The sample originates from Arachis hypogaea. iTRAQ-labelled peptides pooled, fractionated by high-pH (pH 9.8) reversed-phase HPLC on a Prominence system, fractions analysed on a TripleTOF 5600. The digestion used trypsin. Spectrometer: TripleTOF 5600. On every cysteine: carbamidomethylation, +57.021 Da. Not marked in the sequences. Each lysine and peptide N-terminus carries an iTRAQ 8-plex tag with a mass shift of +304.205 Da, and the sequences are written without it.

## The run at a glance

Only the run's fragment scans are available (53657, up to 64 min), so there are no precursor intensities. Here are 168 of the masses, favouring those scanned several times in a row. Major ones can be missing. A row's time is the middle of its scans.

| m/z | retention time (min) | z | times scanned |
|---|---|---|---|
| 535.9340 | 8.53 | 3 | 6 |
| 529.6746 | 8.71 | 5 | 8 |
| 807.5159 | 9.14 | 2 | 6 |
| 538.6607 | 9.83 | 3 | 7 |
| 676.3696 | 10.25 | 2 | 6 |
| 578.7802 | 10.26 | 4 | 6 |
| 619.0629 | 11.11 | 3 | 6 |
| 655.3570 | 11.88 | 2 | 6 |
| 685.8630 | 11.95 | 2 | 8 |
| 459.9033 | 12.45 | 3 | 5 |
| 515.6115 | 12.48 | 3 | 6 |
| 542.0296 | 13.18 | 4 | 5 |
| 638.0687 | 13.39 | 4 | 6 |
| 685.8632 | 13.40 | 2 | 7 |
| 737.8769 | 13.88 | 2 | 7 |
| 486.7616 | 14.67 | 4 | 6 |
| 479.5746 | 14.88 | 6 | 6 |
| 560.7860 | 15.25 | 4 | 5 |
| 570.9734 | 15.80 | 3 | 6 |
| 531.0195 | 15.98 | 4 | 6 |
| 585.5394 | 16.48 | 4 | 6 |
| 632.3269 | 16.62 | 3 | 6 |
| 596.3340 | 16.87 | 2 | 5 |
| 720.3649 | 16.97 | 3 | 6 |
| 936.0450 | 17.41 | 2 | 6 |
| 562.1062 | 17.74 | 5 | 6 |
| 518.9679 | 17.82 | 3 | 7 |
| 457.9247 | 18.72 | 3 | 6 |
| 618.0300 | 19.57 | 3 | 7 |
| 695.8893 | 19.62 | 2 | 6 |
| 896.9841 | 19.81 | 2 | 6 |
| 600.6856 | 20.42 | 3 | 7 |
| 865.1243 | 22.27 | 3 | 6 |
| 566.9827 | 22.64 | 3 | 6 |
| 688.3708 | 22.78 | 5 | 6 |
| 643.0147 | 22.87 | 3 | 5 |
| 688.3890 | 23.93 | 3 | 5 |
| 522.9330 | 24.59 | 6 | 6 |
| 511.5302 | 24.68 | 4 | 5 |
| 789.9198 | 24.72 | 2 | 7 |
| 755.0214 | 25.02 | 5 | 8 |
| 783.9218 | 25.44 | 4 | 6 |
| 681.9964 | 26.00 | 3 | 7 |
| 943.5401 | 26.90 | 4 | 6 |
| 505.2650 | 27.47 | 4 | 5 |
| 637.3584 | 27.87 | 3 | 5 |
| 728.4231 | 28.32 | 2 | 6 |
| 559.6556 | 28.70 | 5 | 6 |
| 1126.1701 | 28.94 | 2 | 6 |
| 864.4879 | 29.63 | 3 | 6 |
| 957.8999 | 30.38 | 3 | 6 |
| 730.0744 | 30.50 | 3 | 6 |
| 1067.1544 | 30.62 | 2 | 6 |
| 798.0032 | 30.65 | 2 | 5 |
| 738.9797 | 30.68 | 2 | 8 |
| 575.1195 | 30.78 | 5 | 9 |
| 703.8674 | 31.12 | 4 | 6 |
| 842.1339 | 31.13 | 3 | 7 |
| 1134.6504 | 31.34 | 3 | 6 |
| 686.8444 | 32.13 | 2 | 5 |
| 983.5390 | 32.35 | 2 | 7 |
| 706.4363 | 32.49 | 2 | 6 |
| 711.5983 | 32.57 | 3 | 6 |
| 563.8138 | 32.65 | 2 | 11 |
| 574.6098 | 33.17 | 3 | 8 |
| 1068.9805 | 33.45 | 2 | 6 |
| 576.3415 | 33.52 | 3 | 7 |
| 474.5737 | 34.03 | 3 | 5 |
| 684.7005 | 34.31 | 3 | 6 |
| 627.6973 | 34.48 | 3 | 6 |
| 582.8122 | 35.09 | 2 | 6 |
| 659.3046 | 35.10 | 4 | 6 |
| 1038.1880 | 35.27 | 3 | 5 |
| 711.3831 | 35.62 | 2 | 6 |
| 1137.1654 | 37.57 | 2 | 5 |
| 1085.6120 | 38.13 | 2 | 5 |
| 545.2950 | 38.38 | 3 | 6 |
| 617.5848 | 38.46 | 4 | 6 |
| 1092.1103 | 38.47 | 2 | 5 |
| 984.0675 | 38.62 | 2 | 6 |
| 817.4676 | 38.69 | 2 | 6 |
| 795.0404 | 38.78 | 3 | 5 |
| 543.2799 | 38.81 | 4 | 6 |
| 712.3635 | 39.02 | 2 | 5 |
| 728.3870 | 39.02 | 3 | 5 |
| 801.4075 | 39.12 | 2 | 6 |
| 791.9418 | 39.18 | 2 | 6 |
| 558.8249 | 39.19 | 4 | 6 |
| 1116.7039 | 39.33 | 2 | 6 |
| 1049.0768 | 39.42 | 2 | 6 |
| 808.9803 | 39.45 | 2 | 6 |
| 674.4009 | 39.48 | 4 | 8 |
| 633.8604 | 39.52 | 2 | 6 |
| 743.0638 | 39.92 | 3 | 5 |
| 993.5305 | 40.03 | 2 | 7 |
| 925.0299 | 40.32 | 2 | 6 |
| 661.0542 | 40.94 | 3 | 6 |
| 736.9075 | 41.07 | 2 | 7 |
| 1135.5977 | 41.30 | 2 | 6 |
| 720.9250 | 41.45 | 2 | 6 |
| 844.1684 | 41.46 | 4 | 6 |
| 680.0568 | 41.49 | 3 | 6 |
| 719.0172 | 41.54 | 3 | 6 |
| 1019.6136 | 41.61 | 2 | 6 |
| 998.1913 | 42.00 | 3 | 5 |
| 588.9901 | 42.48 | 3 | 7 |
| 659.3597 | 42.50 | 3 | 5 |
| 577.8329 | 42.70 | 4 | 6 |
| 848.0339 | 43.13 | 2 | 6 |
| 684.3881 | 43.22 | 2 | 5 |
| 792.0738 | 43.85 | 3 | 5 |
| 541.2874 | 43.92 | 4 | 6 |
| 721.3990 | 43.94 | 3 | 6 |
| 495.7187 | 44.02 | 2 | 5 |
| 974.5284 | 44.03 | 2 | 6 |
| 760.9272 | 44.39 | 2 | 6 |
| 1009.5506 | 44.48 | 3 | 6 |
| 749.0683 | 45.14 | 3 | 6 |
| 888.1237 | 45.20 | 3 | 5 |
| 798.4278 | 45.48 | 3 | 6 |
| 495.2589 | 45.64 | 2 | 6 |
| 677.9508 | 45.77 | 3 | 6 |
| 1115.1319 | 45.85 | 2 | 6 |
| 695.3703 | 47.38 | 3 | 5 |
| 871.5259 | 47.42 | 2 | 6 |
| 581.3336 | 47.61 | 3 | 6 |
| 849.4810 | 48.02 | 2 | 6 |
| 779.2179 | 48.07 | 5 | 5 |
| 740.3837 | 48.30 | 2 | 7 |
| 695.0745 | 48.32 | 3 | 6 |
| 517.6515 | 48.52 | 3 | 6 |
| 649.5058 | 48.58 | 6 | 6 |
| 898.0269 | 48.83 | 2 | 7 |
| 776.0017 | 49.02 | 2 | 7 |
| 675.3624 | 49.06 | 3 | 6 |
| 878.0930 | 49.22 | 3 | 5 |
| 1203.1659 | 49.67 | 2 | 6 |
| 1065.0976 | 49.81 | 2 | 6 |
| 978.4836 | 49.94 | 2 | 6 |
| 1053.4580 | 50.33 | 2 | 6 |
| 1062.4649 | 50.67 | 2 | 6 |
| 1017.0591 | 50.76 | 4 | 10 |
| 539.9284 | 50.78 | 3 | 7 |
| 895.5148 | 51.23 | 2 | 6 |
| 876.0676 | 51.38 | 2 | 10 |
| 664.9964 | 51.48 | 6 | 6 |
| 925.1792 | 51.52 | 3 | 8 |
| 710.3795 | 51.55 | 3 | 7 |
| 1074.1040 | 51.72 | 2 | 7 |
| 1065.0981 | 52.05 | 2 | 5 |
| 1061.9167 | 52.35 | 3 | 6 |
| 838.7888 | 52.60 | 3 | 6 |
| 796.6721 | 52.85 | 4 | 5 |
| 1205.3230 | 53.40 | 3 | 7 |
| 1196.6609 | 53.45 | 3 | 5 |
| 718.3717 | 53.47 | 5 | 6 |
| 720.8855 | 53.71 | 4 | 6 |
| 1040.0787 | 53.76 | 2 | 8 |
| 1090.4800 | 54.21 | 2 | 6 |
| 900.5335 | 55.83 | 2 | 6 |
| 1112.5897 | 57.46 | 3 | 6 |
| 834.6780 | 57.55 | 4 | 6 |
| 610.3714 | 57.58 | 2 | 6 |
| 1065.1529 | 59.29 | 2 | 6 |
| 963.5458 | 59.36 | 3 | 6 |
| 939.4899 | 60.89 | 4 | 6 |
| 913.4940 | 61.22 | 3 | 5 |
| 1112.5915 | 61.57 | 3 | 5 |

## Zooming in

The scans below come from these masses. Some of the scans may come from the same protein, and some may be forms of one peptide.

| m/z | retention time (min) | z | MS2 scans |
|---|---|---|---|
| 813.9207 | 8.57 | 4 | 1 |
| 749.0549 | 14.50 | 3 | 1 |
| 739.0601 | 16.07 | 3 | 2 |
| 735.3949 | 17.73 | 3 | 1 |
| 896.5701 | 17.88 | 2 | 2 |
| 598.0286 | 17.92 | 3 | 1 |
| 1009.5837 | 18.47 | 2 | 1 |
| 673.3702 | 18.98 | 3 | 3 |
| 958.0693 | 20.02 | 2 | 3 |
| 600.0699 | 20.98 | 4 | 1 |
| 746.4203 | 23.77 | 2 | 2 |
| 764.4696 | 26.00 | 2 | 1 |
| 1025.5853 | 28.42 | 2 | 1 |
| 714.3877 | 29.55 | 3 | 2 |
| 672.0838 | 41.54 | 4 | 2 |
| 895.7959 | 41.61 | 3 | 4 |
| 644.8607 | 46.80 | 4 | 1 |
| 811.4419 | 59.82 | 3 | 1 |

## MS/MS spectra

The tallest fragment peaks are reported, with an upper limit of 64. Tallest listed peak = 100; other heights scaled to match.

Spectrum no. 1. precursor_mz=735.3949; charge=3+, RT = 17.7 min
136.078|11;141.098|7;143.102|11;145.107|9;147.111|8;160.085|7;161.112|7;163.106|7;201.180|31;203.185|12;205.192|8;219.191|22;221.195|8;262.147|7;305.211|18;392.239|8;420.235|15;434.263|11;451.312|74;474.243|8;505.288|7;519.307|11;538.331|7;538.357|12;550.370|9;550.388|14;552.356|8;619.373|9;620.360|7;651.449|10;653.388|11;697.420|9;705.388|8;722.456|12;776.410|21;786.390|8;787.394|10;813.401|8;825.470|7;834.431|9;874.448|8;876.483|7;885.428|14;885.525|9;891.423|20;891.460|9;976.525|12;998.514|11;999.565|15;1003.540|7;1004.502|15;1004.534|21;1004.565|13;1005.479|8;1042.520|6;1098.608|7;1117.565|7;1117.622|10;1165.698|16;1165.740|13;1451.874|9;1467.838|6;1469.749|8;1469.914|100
Best candidate: EAAEEGLISSSQM(ox)VK with an M+1 precursor
Certainty: high
Protein: MI domain-containing protein (Ahy_B01g054119, A0A445ATC1)
Peak assignments:
y1 451.312
b7 1004.534
b6 891.423
intact tag 305.211
y2 550.388
a7 976.525
b1 434.263
b8 1117.622
y3 697.420
b5 834.431
y4 825.470
b2 505.288

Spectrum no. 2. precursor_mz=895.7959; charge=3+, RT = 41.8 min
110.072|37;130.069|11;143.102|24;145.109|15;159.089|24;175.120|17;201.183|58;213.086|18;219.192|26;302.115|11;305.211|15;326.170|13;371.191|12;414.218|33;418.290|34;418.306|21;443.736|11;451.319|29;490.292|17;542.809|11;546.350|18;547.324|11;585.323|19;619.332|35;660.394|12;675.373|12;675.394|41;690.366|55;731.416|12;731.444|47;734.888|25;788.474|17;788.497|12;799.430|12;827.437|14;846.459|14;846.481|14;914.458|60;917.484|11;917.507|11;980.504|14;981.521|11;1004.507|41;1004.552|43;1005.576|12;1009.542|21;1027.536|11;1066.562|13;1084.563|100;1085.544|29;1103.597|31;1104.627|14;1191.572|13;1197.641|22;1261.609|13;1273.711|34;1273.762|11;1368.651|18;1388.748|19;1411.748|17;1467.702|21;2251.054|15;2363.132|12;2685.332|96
Best candidate: LQEIWDEVGESDEERDK
Certainty: high
Protein: 65-kDa microtubule-associated protein (Ahy_A01g004680, A0A445EWU8)
Peak assignments:
precursor 2685.332
b3 675.394
b1 418.290
y1 451.319
W immonium 159.089
y10 1467.702
b2 546.350
y9 1368.651
b4 788.474
y16-NH3 2251.054
intact tag 305.211
y5 980.504
Likely also present: GQEAHSLGLVDGLVSADALVTTAR, 3+, precursor 895.49. Ions: b2 490.292, b3 619.332, y6 660.394, b4 690.366, y8 846.459, b6 914.458, b7 1027.536, b8 1084.563, y11 1103.597, b9 1197.641

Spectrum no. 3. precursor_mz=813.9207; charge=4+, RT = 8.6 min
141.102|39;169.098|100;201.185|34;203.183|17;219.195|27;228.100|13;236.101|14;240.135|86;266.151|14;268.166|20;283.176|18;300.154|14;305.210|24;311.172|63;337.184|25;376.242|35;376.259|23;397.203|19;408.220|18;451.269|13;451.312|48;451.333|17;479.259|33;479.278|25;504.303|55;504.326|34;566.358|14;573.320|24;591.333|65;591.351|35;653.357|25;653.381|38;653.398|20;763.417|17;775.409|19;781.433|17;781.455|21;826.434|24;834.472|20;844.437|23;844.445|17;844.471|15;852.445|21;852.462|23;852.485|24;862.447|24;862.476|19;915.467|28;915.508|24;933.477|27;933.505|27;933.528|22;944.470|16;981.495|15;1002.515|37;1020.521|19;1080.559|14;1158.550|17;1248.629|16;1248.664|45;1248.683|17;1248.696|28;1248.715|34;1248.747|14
Best candidate: AQSPSSASSSASSSPAPAAAPAVEAQSDK
Certainty: high
Protein: Dihydrolipoamide acetyltransferase component of pyruvate dehydrogenase complex (Ahy_A09g041529, A0A445BD08)
Peak assignments:
b3 591.333
b2 504.303
y1 451.312
y3 653.381
b8-H2O 1002.515
b1 376.242
internal-PAPAAA 479.259
b7-H2O 915.467
b7 933.505
internal-PAPA 337.184
intact tag 305.210
b6 862.447
b3-H2O 573.320
y5 852.462
internal-PAV 268.166
y5-H2O 834.472
internal-PAVE 397.203
b5 775.409
b8 1020.521
internal-PAPAA 408.220
y9 1248.683
y4-H2O 763.417
b6-H2O 844.445
y4 781.433
y6 981.495
y7 1080.559
internal-AVE 300.154

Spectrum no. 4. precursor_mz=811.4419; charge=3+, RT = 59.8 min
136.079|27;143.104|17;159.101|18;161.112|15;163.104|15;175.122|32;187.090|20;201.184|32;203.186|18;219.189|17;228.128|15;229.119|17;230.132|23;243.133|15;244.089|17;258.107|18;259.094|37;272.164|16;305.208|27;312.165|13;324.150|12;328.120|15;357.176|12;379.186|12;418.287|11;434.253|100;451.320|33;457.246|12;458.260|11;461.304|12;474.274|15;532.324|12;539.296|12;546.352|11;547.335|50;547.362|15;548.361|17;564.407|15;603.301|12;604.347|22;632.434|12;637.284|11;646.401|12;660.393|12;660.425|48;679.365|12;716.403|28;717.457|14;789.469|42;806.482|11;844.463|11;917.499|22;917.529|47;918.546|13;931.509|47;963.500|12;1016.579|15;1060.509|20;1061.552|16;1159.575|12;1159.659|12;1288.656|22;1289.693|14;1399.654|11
Best candidate: EILEQVQEVESQLEWLR
Certainty: very high
Protein: MATH domain-containing protein (Ahy_A08g040921, A0A445C128)
Peak assignments:
b1 434.253
b2 547.335
b3 660.425
y7 931.509
b5 917.529
b4 789.469
y1 175.122
y5 716.403
y10 1288.656
b6 1016.579
y3 474.274
internal-EQV 357.176
y7-H2O(2+) 457.246
a3 632.434
y6 844.463

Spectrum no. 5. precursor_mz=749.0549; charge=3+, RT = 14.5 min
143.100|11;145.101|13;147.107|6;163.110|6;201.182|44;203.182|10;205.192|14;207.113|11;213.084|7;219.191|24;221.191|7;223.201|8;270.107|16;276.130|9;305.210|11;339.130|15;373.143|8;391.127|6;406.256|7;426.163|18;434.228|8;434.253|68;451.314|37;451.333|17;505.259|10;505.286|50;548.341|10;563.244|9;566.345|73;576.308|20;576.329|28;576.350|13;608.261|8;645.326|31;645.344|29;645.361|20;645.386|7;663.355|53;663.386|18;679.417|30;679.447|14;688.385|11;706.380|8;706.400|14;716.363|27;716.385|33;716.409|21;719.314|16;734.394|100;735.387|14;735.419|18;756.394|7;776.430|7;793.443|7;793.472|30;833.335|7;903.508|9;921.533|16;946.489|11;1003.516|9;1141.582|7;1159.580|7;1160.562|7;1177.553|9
Best candidate: EAASAPN(deam)GSSFQNLDK
Certainty: high
Protein: Glycosyltransferase (Ahy_A06g030587, A0A445CWT8)
Peak assignments:
b5 734.394
y2 566.345
b1 434.253
b4 663.355
b2 505.286
y1 451.314
b5-H2O 716.385
y4 793.472
y3 679.417
b4-H2O 645.344
b3 576.329
internal-PN(deam)G 270.107
y5 921.533
a5 706.400
intact tag 305.210
b7 946.489
a3 548.341
y5-H2O 903.508
b10 1177.553
b8 1003.516
internal-PN(deam) 213.084
y11(2+) 756.394
y4-NH3 776.430
a1 406.256

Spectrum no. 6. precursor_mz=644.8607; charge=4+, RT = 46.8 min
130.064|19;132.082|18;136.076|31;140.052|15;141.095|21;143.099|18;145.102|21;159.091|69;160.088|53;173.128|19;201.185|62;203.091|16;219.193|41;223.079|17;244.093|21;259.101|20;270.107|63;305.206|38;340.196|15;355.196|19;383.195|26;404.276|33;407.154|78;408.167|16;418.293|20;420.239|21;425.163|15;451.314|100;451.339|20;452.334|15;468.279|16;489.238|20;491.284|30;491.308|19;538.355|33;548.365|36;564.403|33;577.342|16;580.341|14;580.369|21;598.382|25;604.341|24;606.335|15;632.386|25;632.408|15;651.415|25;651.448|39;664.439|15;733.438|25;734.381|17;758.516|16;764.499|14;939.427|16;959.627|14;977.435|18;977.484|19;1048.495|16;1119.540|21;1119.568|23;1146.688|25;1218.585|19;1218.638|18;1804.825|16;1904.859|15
Best candidate: WNEQDAAVLVPGDIISIK
Certainty: high
Protein: Plasma membrane ATPase (Ahy_B01g057026, A0A445B027)
Peak assignments:
y1 451.314
W immonium 159.091
internal-PGD 270.107
y2 564.403
b1 491.284
y8 1146.688
b7 1119.540
b8 1218.585
b3 734.381
a2 577.342
b6 1048.495
y4 764.499

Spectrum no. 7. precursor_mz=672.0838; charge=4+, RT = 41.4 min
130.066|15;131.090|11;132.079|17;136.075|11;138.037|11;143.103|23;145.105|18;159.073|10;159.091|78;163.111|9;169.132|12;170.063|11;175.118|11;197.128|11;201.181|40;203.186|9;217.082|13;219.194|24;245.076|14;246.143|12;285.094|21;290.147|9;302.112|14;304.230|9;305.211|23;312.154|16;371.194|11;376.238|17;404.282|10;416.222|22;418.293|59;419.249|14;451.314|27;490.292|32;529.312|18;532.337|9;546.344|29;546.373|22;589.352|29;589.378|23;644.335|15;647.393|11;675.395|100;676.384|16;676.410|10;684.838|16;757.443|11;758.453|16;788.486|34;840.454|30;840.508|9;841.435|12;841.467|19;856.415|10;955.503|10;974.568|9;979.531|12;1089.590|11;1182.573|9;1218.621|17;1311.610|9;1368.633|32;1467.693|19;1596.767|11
The same neutral mass as scan 2, in a different charge state and at about the same time. Shared peaks include that scan's b1, b2, b3, b4, y1, y9 and y10.
Best candidate: LQEIWDEVGESDEERDK
Certainty: very high
Protein: 65-kDa microtubule-associated protein (Ahy_A01g004680, A0A445EWU8)
Peak assignments:
b3 675.395
W immonium 159.091
b1 418.293
b4 788.486
y9 1368.633
b2 546.344
y1 451.314
intact tag 305.211
y10 1467.693
b7 1218.621
y9(2+) 684.838
y11 1596.767
a3 647.393
b6 1089.590
y12(2+) 856.415
y7 1182.573
b5 974.568
y8 1311.610
Likely also present: AGGVPAWLDPVDIPSGR, 3+, precursor 671.03. Ions: y1 175.118, y4 416.222, b3 490.292, y6 644.335, b6 757.443, y8 840.454

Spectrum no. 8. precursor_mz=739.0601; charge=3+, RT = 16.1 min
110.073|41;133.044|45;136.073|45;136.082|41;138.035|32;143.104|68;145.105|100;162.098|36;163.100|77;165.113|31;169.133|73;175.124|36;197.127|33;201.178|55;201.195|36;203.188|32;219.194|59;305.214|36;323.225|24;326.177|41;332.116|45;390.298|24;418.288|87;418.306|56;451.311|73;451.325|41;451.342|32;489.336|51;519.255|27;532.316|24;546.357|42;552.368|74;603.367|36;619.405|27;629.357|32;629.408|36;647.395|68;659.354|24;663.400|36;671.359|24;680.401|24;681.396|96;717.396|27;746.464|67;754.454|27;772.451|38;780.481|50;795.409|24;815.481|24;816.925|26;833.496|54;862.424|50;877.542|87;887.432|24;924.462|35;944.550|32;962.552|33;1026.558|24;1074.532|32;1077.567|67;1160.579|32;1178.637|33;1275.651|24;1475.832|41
Best candidate: IAGTVSEDTCPVETK
Certainty: very high
Protein: signal peptidase I (Ahy_A03g014392, A0A445DXM4)
Peak assignments:
y3 681.396
y5 877.542
y2 552.368
b4 647.395
b8 1077.567
b5 746.464
b6 833.496
b2 489.336
y4 780.481
C(cam) immonium 133.044
b3 546.357
y1 451.325
y3-H2O 663.400
intact tag 305.214
b9 1178.637
b7 962.552
b7-H2O 944.550
b6-H2O 815.481
a1 390.298

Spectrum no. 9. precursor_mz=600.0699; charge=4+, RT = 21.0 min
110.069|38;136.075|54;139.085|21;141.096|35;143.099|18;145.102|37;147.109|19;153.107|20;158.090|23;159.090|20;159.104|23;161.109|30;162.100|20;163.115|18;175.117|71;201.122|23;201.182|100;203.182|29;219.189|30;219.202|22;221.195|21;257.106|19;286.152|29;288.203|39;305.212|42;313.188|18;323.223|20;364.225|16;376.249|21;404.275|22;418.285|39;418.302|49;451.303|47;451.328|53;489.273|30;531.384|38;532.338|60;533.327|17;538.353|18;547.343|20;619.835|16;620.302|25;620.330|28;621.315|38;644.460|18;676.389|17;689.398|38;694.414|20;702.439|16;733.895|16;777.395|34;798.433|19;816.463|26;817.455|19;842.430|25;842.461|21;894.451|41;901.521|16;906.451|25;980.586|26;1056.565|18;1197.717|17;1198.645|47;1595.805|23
Best candidate: KQDEELDELSLSVQR
Certainty: very high
Protein: DNA mismatch repair protein MSH5 (Ahy_B07g088675, A0A444YF91)
Peak assignments:
y1 175.117
intact tag 305.212
y6 689.398
y4 489.273
y2-NH3 286.152
b3 980.586
y1-NH3 158.090
b8 1595.805
b8(2+) 798.433
b6(2+) 676.389
b7(2+) 733.895
b5(2+) 619.835

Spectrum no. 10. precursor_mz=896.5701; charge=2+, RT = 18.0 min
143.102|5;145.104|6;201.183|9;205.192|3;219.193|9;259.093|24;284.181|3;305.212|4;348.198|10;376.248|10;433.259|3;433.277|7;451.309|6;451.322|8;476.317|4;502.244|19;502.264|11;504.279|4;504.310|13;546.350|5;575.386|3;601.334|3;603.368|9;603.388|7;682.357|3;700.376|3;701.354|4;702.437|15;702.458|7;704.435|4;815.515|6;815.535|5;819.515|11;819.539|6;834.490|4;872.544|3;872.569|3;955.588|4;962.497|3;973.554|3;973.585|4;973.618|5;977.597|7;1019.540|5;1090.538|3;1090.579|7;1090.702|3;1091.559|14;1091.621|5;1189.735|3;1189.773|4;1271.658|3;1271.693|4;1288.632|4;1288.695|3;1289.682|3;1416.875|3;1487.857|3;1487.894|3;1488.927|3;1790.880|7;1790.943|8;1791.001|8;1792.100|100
Best candidate: AQVVIGTPGTIK
Certainty: very high
Protein: RNA helicase (Ahy_A02g005555, A0A445E6Z9)
Peak assignments:
precursor 1792.100
b4 702.437
b2 504.310
y5 819.515
b1 376.248
b3 603.368
y1 451.322
y7 977.597
b5 815.535
intact tag 305.212
b7 973.585
b7-H2O 955.588
a2 476.317
b6 872.544
y9 1189.735
y11 1416.875
a3 575.386

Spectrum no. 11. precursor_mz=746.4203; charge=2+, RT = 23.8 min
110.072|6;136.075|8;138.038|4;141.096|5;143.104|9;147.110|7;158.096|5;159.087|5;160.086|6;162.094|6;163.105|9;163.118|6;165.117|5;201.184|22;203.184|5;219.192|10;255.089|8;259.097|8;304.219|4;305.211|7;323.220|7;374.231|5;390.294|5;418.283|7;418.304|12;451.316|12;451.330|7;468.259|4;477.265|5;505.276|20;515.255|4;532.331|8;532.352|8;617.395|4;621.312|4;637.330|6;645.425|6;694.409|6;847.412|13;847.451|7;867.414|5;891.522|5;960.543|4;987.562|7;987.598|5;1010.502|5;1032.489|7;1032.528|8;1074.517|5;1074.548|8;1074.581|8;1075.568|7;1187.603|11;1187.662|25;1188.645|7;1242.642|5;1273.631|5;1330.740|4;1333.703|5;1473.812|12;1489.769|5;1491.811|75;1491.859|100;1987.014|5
Best candidate: LNIGGLDVGSSR
Certainty: high
Protein: CS domain-containing protein (Ahy_Scaffold1g107405, A0A444WVV2)
Peak assignments:
y5 505.276
y9 847.412
b1 418.304
y11 1074.548
b2 532.331
intact tag 305.211
b7 987.562
b3 645.425
y1-NH3 158.096
a1 390.294

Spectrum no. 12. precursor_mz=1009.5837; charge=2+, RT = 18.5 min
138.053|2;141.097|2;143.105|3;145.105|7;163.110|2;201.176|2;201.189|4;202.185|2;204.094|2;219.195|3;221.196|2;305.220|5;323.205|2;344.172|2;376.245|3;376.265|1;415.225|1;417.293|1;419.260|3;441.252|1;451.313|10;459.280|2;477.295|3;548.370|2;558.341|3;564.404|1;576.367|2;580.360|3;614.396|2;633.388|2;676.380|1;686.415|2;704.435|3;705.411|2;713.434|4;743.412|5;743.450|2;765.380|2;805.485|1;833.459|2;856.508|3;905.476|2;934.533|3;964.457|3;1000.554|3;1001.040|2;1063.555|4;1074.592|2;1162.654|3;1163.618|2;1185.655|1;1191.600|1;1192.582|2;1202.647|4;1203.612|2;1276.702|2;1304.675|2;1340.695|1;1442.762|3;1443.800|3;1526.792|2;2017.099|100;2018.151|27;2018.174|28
Best candidate: ATVGAETEVIYEK
Certainty: very high
Protein: Uncharacterized protein (Ahy_B01g051872, A0A445AN76)
Peak assignments:
y1 451.313
y3 743.412
b8 1063.555
b1 376.245
y4 856.508
b2 477.295
y10 1442.762
y2 580.360
b5 704.435
precursor-H2O(2+) 1000.554
b7 934.533
precursor-NH3(2+) 1001.040
b3 576.367
a3 548.370
b2-H2O 459.280
b6 833.459
b4 633.388
b5-H2O 686.415
y7 1185.655

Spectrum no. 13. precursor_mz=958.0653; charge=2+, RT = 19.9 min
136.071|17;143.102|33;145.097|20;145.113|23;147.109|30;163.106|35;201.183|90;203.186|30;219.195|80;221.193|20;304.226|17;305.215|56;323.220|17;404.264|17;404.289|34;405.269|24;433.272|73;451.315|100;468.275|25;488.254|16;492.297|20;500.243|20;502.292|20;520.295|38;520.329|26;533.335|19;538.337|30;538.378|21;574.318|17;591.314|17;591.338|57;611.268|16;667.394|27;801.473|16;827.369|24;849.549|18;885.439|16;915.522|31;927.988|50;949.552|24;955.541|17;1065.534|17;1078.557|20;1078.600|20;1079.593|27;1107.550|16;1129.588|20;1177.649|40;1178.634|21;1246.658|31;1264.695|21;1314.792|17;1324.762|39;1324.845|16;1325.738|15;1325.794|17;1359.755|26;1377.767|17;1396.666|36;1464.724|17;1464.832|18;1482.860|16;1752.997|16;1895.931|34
Best candidate: QSAPLNYVSISK
Certainty: very high
Protein: 65-kDa microtubule-associated protein (Ahy_A01g004680, A0A445EWU8)
Peak assignments:
y1 451.315
b1 433.272
b3 591.338
intact tag 305.215
b8 1177.649
y9 1324.762
b2 520.295
b9-H2O 1246.658
b6 915.522
y2-H2O 520.329
b10-H2O 1359.755
a1 405.269
precursor-NH3(2+) 949.552
b9 1264.695
b7 1078.600
y6-NH3(2+) 492.297
b2-H2O 502.292
y11-H2O 1464.832
b3-NH3 574.318
b10 1377.767
y11 1482.860
b5 801.473

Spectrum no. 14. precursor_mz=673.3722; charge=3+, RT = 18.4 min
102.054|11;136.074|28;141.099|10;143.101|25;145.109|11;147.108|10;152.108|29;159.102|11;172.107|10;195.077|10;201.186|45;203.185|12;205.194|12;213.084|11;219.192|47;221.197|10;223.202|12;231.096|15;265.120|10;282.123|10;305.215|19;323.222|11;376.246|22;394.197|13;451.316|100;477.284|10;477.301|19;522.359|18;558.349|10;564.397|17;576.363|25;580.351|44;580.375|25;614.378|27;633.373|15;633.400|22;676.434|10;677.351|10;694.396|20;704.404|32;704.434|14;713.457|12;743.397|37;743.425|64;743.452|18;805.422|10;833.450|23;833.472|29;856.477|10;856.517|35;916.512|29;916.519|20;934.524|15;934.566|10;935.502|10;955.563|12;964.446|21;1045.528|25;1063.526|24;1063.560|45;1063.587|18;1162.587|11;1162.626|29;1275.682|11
Same neutral mass as scan 12, in a different charge state and at about the same time. Recurring here: that scan's b5, b6, b7, b8, y1, y2, y3 and y4.
Best candidate: ATVGAETEVIYEK
Certainty: very high
Protein: Uncharacterized protein (Ahy_B01g051872, A0A445AN76)
Peak assignments:
y1 451.316
y3 743.425
b8 1063.560
y2 580.351
y4 856.517
b6 833.472
b9 1162.626
b7-H2O 916.512
Y immonium 136.074
b3 576.363
b8-H2O 1045.528
b1 376.246
b4 633.400
b2 477.301
intact tag 305.215
b7 934.524
b5 704.434
y5 955.563
E immonium 102.054
a5 676.434
b3-H2O 558.349

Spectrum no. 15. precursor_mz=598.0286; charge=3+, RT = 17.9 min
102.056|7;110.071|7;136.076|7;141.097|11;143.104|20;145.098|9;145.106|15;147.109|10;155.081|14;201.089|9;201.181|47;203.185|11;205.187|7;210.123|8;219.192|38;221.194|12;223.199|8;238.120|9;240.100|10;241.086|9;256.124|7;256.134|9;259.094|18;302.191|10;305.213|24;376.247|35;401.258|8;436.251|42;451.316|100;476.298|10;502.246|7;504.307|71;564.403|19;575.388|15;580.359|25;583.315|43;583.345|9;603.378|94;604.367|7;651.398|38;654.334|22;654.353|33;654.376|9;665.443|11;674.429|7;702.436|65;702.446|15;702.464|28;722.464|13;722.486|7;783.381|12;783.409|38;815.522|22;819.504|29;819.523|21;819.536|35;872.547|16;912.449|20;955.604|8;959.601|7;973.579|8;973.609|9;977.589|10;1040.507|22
Same neutral mass as scan 10, at another charge and at about the same time. Shared peaks include that scan's b2, b3, b4, b5, b6, y1, y5 and y7.
Best candidate: AQVVIGTPGTIK
Certainty: very high
Protein: RNA helicase (Ahy_A02g005555, A0A445E6Z9)
Peak assignments:
y1 451.316
b3 603.378
b2 504.307
b1 376.247
intact tag 305.213
b5 815.522
y5 819.523
y2 564.403
b6 872.547
b4 702.446
a3 575.388
y4 722.464
y3 665.443
y7 977.589
b7 973.609
y5-H2O(2+) 401.258
b7-H2O 955.604
y7-H2O 959.601

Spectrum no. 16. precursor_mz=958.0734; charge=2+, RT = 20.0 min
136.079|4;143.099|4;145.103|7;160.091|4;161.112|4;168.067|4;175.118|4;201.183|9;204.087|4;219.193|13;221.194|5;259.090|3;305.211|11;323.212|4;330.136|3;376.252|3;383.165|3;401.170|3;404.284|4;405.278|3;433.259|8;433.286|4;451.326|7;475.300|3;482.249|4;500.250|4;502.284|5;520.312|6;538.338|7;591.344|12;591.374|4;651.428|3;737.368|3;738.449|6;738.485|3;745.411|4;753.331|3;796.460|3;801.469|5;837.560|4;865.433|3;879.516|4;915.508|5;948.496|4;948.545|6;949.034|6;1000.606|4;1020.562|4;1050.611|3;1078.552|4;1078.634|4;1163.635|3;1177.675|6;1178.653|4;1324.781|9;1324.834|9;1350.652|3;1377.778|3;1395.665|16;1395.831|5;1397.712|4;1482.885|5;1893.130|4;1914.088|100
The same precursor as scan 13 and at about the same time. Recurring here: scan 13's b3, b5, b6, b8, b10, y1, y9 and y11.
Best candidate: QSAPLNYVSISK
Certainty: very high
Protein: 65-kDa microtubule-associated protein (Ahy_A01g004680, A0A445EWU8)
Peak assignments:
b3 591.344
y9 1324.781
y1 451.326
b2 520.312
b8 1177.675
y11 1482.885
y10 1395.831
b5 801.469
b2-H2O 502.284
b6 915.508
y6 1000.606
Y immonium 136.079
y3 651.428
y4 738.485
b10 1377.778
a1 405.278

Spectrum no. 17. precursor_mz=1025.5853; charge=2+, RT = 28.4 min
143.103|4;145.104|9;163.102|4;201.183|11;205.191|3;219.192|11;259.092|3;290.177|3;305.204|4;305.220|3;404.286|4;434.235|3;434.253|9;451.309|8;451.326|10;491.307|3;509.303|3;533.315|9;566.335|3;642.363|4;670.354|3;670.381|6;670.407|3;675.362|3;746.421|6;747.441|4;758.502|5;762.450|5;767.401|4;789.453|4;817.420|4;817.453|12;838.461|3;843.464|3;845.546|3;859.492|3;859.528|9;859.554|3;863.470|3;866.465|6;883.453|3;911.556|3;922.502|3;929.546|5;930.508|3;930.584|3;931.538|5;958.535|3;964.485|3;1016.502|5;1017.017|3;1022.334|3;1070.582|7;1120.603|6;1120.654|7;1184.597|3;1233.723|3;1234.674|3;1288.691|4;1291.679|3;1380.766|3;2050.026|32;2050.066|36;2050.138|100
Best candidate: EVHFLPFNPVDK
Certainty: high
Protein: a variant or close relative of Plasma membrane ATPase (Ahy_B01g057026, A0A445B027)
Peak assignments:
precursor 2050.138
b4 817.453
y1 451.326
b1 434.253
b2 533.315
y7 1120.603
b3 670.381
y4 762.450
a4 789.453
b8 1288.691
y8 1233.723
y5-NH3 859.492
y9 1380.766
y2 566.335

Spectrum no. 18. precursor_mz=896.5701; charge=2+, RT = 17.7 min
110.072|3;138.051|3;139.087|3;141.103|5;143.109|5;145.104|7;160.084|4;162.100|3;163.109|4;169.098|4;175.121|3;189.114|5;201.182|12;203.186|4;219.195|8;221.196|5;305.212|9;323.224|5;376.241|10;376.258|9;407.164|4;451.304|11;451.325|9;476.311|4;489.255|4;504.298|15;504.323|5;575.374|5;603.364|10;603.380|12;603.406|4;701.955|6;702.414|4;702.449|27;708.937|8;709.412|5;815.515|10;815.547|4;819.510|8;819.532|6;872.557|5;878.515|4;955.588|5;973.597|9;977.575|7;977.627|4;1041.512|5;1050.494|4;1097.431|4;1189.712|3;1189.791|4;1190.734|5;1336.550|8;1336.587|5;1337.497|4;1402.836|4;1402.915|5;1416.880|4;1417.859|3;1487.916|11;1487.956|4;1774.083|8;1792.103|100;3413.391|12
The same precursor as scan 10 and at about the same time. Recurring here: that scan's b3, b4, b6, b7, y1, y5, y7 and y11.
Best candidate: AQVVIGTPGTIK
Certainty: very high
Protein: RNA helicase (Ahy_A02g005555, A0A445E6Z9)
Peak assignments:
b4 702.449
b2 504.298
b3 603.380
b5 815.515
b1 376.258
intact tag 305.212
b7 973.597
y1 451.325
y11(2+) 708.937
y7 977.575
y5 819.532
b7-H2O 955.588
a3 575.374
b6 872.557
y11 1416.880
a2 476.311

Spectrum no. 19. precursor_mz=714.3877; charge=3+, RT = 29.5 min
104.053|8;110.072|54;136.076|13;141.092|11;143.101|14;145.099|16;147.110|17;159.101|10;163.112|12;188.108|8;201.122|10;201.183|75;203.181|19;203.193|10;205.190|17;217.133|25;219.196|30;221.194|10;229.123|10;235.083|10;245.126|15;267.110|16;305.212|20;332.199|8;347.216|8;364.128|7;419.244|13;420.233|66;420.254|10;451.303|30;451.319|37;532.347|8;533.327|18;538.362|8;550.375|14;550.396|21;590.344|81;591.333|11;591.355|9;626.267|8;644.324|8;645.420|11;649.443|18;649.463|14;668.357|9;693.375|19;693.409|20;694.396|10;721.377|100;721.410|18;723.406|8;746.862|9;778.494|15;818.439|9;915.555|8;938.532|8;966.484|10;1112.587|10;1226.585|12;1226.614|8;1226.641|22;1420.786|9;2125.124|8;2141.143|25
Best candidate: DLGMPFFNHEVVK
Certainty: very high
Protein: MI domain-containing protein (Ahy_B01g054119, A0A445ATC1)
Peak assignments:
b4 721.377
b3 590.344
b1 420.233
H immonium 110.072
y1 451.319
y2 550.396
intact tag 305.212
b2 533.327
y4 778.494
y3 649.463
b7 1112.587
y9 1420.786
b5 818.439
b10(2+) 746.862
b8 1226.614
y5 915.555
M immonium 104.053

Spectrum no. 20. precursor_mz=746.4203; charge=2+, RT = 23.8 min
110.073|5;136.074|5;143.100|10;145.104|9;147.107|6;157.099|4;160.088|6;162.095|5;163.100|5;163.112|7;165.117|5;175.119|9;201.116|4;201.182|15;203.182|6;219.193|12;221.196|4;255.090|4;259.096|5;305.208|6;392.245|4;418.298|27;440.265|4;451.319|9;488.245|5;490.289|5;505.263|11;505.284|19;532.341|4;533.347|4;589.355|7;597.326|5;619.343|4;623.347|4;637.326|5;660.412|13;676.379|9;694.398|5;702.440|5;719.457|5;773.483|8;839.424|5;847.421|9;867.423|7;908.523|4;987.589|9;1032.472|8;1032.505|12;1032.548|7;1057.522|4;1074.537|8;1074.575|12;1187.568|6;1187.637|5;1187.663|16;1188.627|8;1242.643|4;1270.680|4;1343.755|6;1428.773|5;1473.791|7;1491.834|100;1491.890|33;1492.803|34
The same precursor as scan 11 and at about the same time. Recurring here: that scan's b1, b2, y5, y9 and y11.
Best candidate: LNIGGLDVGSSR
Certainty: very high
Protein: CS domain-containing protein (Ahy_Scaffold1g107405, A0A444WVV2)
Peak assignments:
precursor 1491.834
b1 418.298
y5 505.263
y1 175.119
b7 987.589
y9 847.421
y11 1074.537
b4 702.440
y5-NH3 488.245
b2 532.341
y11-NH3 1057.522

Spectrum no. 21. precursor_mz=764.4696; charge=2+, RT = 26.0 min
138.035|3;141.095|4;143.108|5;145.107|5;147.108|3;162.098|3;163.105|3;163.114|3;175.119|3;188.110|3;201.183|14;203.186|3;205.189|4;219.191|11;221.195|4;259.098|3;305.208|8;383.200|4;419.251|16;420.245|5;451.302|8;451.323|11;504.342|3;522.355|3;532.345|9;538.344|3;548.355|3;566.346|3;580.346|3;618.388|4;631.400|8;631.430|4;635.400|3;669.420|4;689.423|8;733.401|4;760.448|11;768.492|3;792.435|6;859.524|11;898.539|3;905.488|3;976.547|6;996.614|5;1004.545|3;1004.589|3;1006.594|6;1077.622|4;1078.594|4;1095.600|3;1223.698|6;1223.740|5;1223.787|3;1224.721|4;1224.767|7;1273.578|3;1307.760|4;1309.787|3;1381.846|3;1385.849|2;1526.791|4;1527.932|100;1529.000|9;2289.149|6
Best candidate: NLVEVFAK
Certainty: very high
Protein: Plasma membrane ATPase (Ahy_B01g057026, A0A445B027)
Peak assignments:
precursor 1527.932
b1 419.251
b4 760.448
y1 451.323
b5 859.524
b2 532.345
b3 631.400
b6 1006.594
y6 996.614
y3 669.420
b7 1077.622
y4 768.492
y2 522.355
a2 504.342

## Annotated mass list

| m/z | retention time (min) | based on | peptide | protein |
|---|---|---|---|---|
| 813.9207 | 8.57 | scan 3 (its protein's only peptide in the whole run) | AQSPSSASSSASSSPAPAAAPAVEAQSDK | Dihydrolipoamide acetyltransferase component of pyruvate dehydrogenase complex (A0A445BD08) (rests on one peptide) |
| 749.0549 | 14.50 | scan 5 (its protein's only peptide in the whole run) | EAASAPN(deam)GSSFQNLDK | Glycosyltransferase (A0A445CWT8) (rests on one peptide) |
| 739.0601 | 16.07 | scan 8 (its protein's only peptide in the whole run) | IAGTVSEDTCPVETK | signal peptidase I (A0A445DXM4) (rests on one peptide) |
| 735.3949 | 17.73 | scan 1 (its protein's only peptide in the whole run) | EAAEEGLISSSQM(ox)VK with an M+1 precursor | MI domain-containing protein (A0A445ATC1) (rests on one peptide) |
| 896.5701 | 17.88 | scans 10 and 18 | AQVVIGTPGTIK | RNA helicase (A0A445E6Z9) |
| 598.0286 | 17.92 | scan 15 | AQVVIGTPGTIK | RNA helicase (A0A445E6Z9) |
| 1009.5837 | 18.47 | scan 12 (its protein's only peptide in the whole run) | ATVGAETEVIYEK | Uncharacterized protein (A0A445AN76) (rests on one peptide) |
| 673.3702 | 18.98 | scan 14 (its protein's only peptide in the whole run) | ATVGAETEVIYEK | Uncharacterized protein (A0A445AN76) (rests on one peptide) |
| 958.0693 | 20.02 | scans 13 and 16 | QSAPLNYVSISK | 65-kDa microtubule-associated protein (A0A445EWU8) |
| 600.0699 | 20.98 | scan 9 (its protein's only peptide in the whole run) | KQDEELDELSLSVQR | DNA mismatch repair protein MSH5 (A0A444YF91) (rests on one peptide) |
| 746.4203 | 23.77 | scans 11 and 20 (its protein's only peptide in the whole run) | LNIGGLDVGSSR | CS domain-containing protein (A0A444WVV2) (rests on one peptide) |
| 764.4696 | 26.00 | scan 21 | NLVEVFAK | Plasma membrane ATPase (A0A445B027) |
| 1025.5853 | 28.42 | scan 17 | EVHFLPFNPVDK | a variant or close relative of Plasma membrane ATPase (A0A445B027) |
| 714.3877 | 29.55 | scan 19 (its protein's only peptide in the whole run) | DLGMPFFNHEVVK | MI domain-containing protein (A0A445ATC1) (rests on one peptide) |
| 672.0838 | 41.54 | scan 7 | LQEIWDEVGESDEERDK | 65-kDa microtubule-associated protein (A0A445EWU8) |
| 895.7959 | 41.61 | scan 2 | LQEIWDEVGESDEERDK | 65-kDa microtubule-associated protein (A0A445EWU8) |
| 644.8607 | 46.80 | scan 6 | WNEQDAAVLVPGDIISIK | Plasma membrane ATPase (A0A445B027) |
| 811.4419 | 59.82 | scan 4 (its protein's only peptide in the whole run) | EILEQVQEVESQLEWLR | MATH domain-containing protein (A0A445C128) (rests on one peptide) |

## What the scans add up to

- Scans 1 and 19: 2 peptides of MI domain-containing protein (Ahy_B01g054119, A0A445ATC1). These scans cover residues 349-363 and 612-624 of its 954 residues.
- Scans 2, 7, 13 and 16: 2 peptides of 65-kDa microtubule-associated protein (Ahy_A01g004680, A0A445EWU8). These scans cover residues 23-39 and 555-566 of its 583 residues.
- Scans 6, 17 and 21: 3 peptides of Plasma membrane ATPase (Ahy_B01g057026, A0A445B027) or of its close relatives.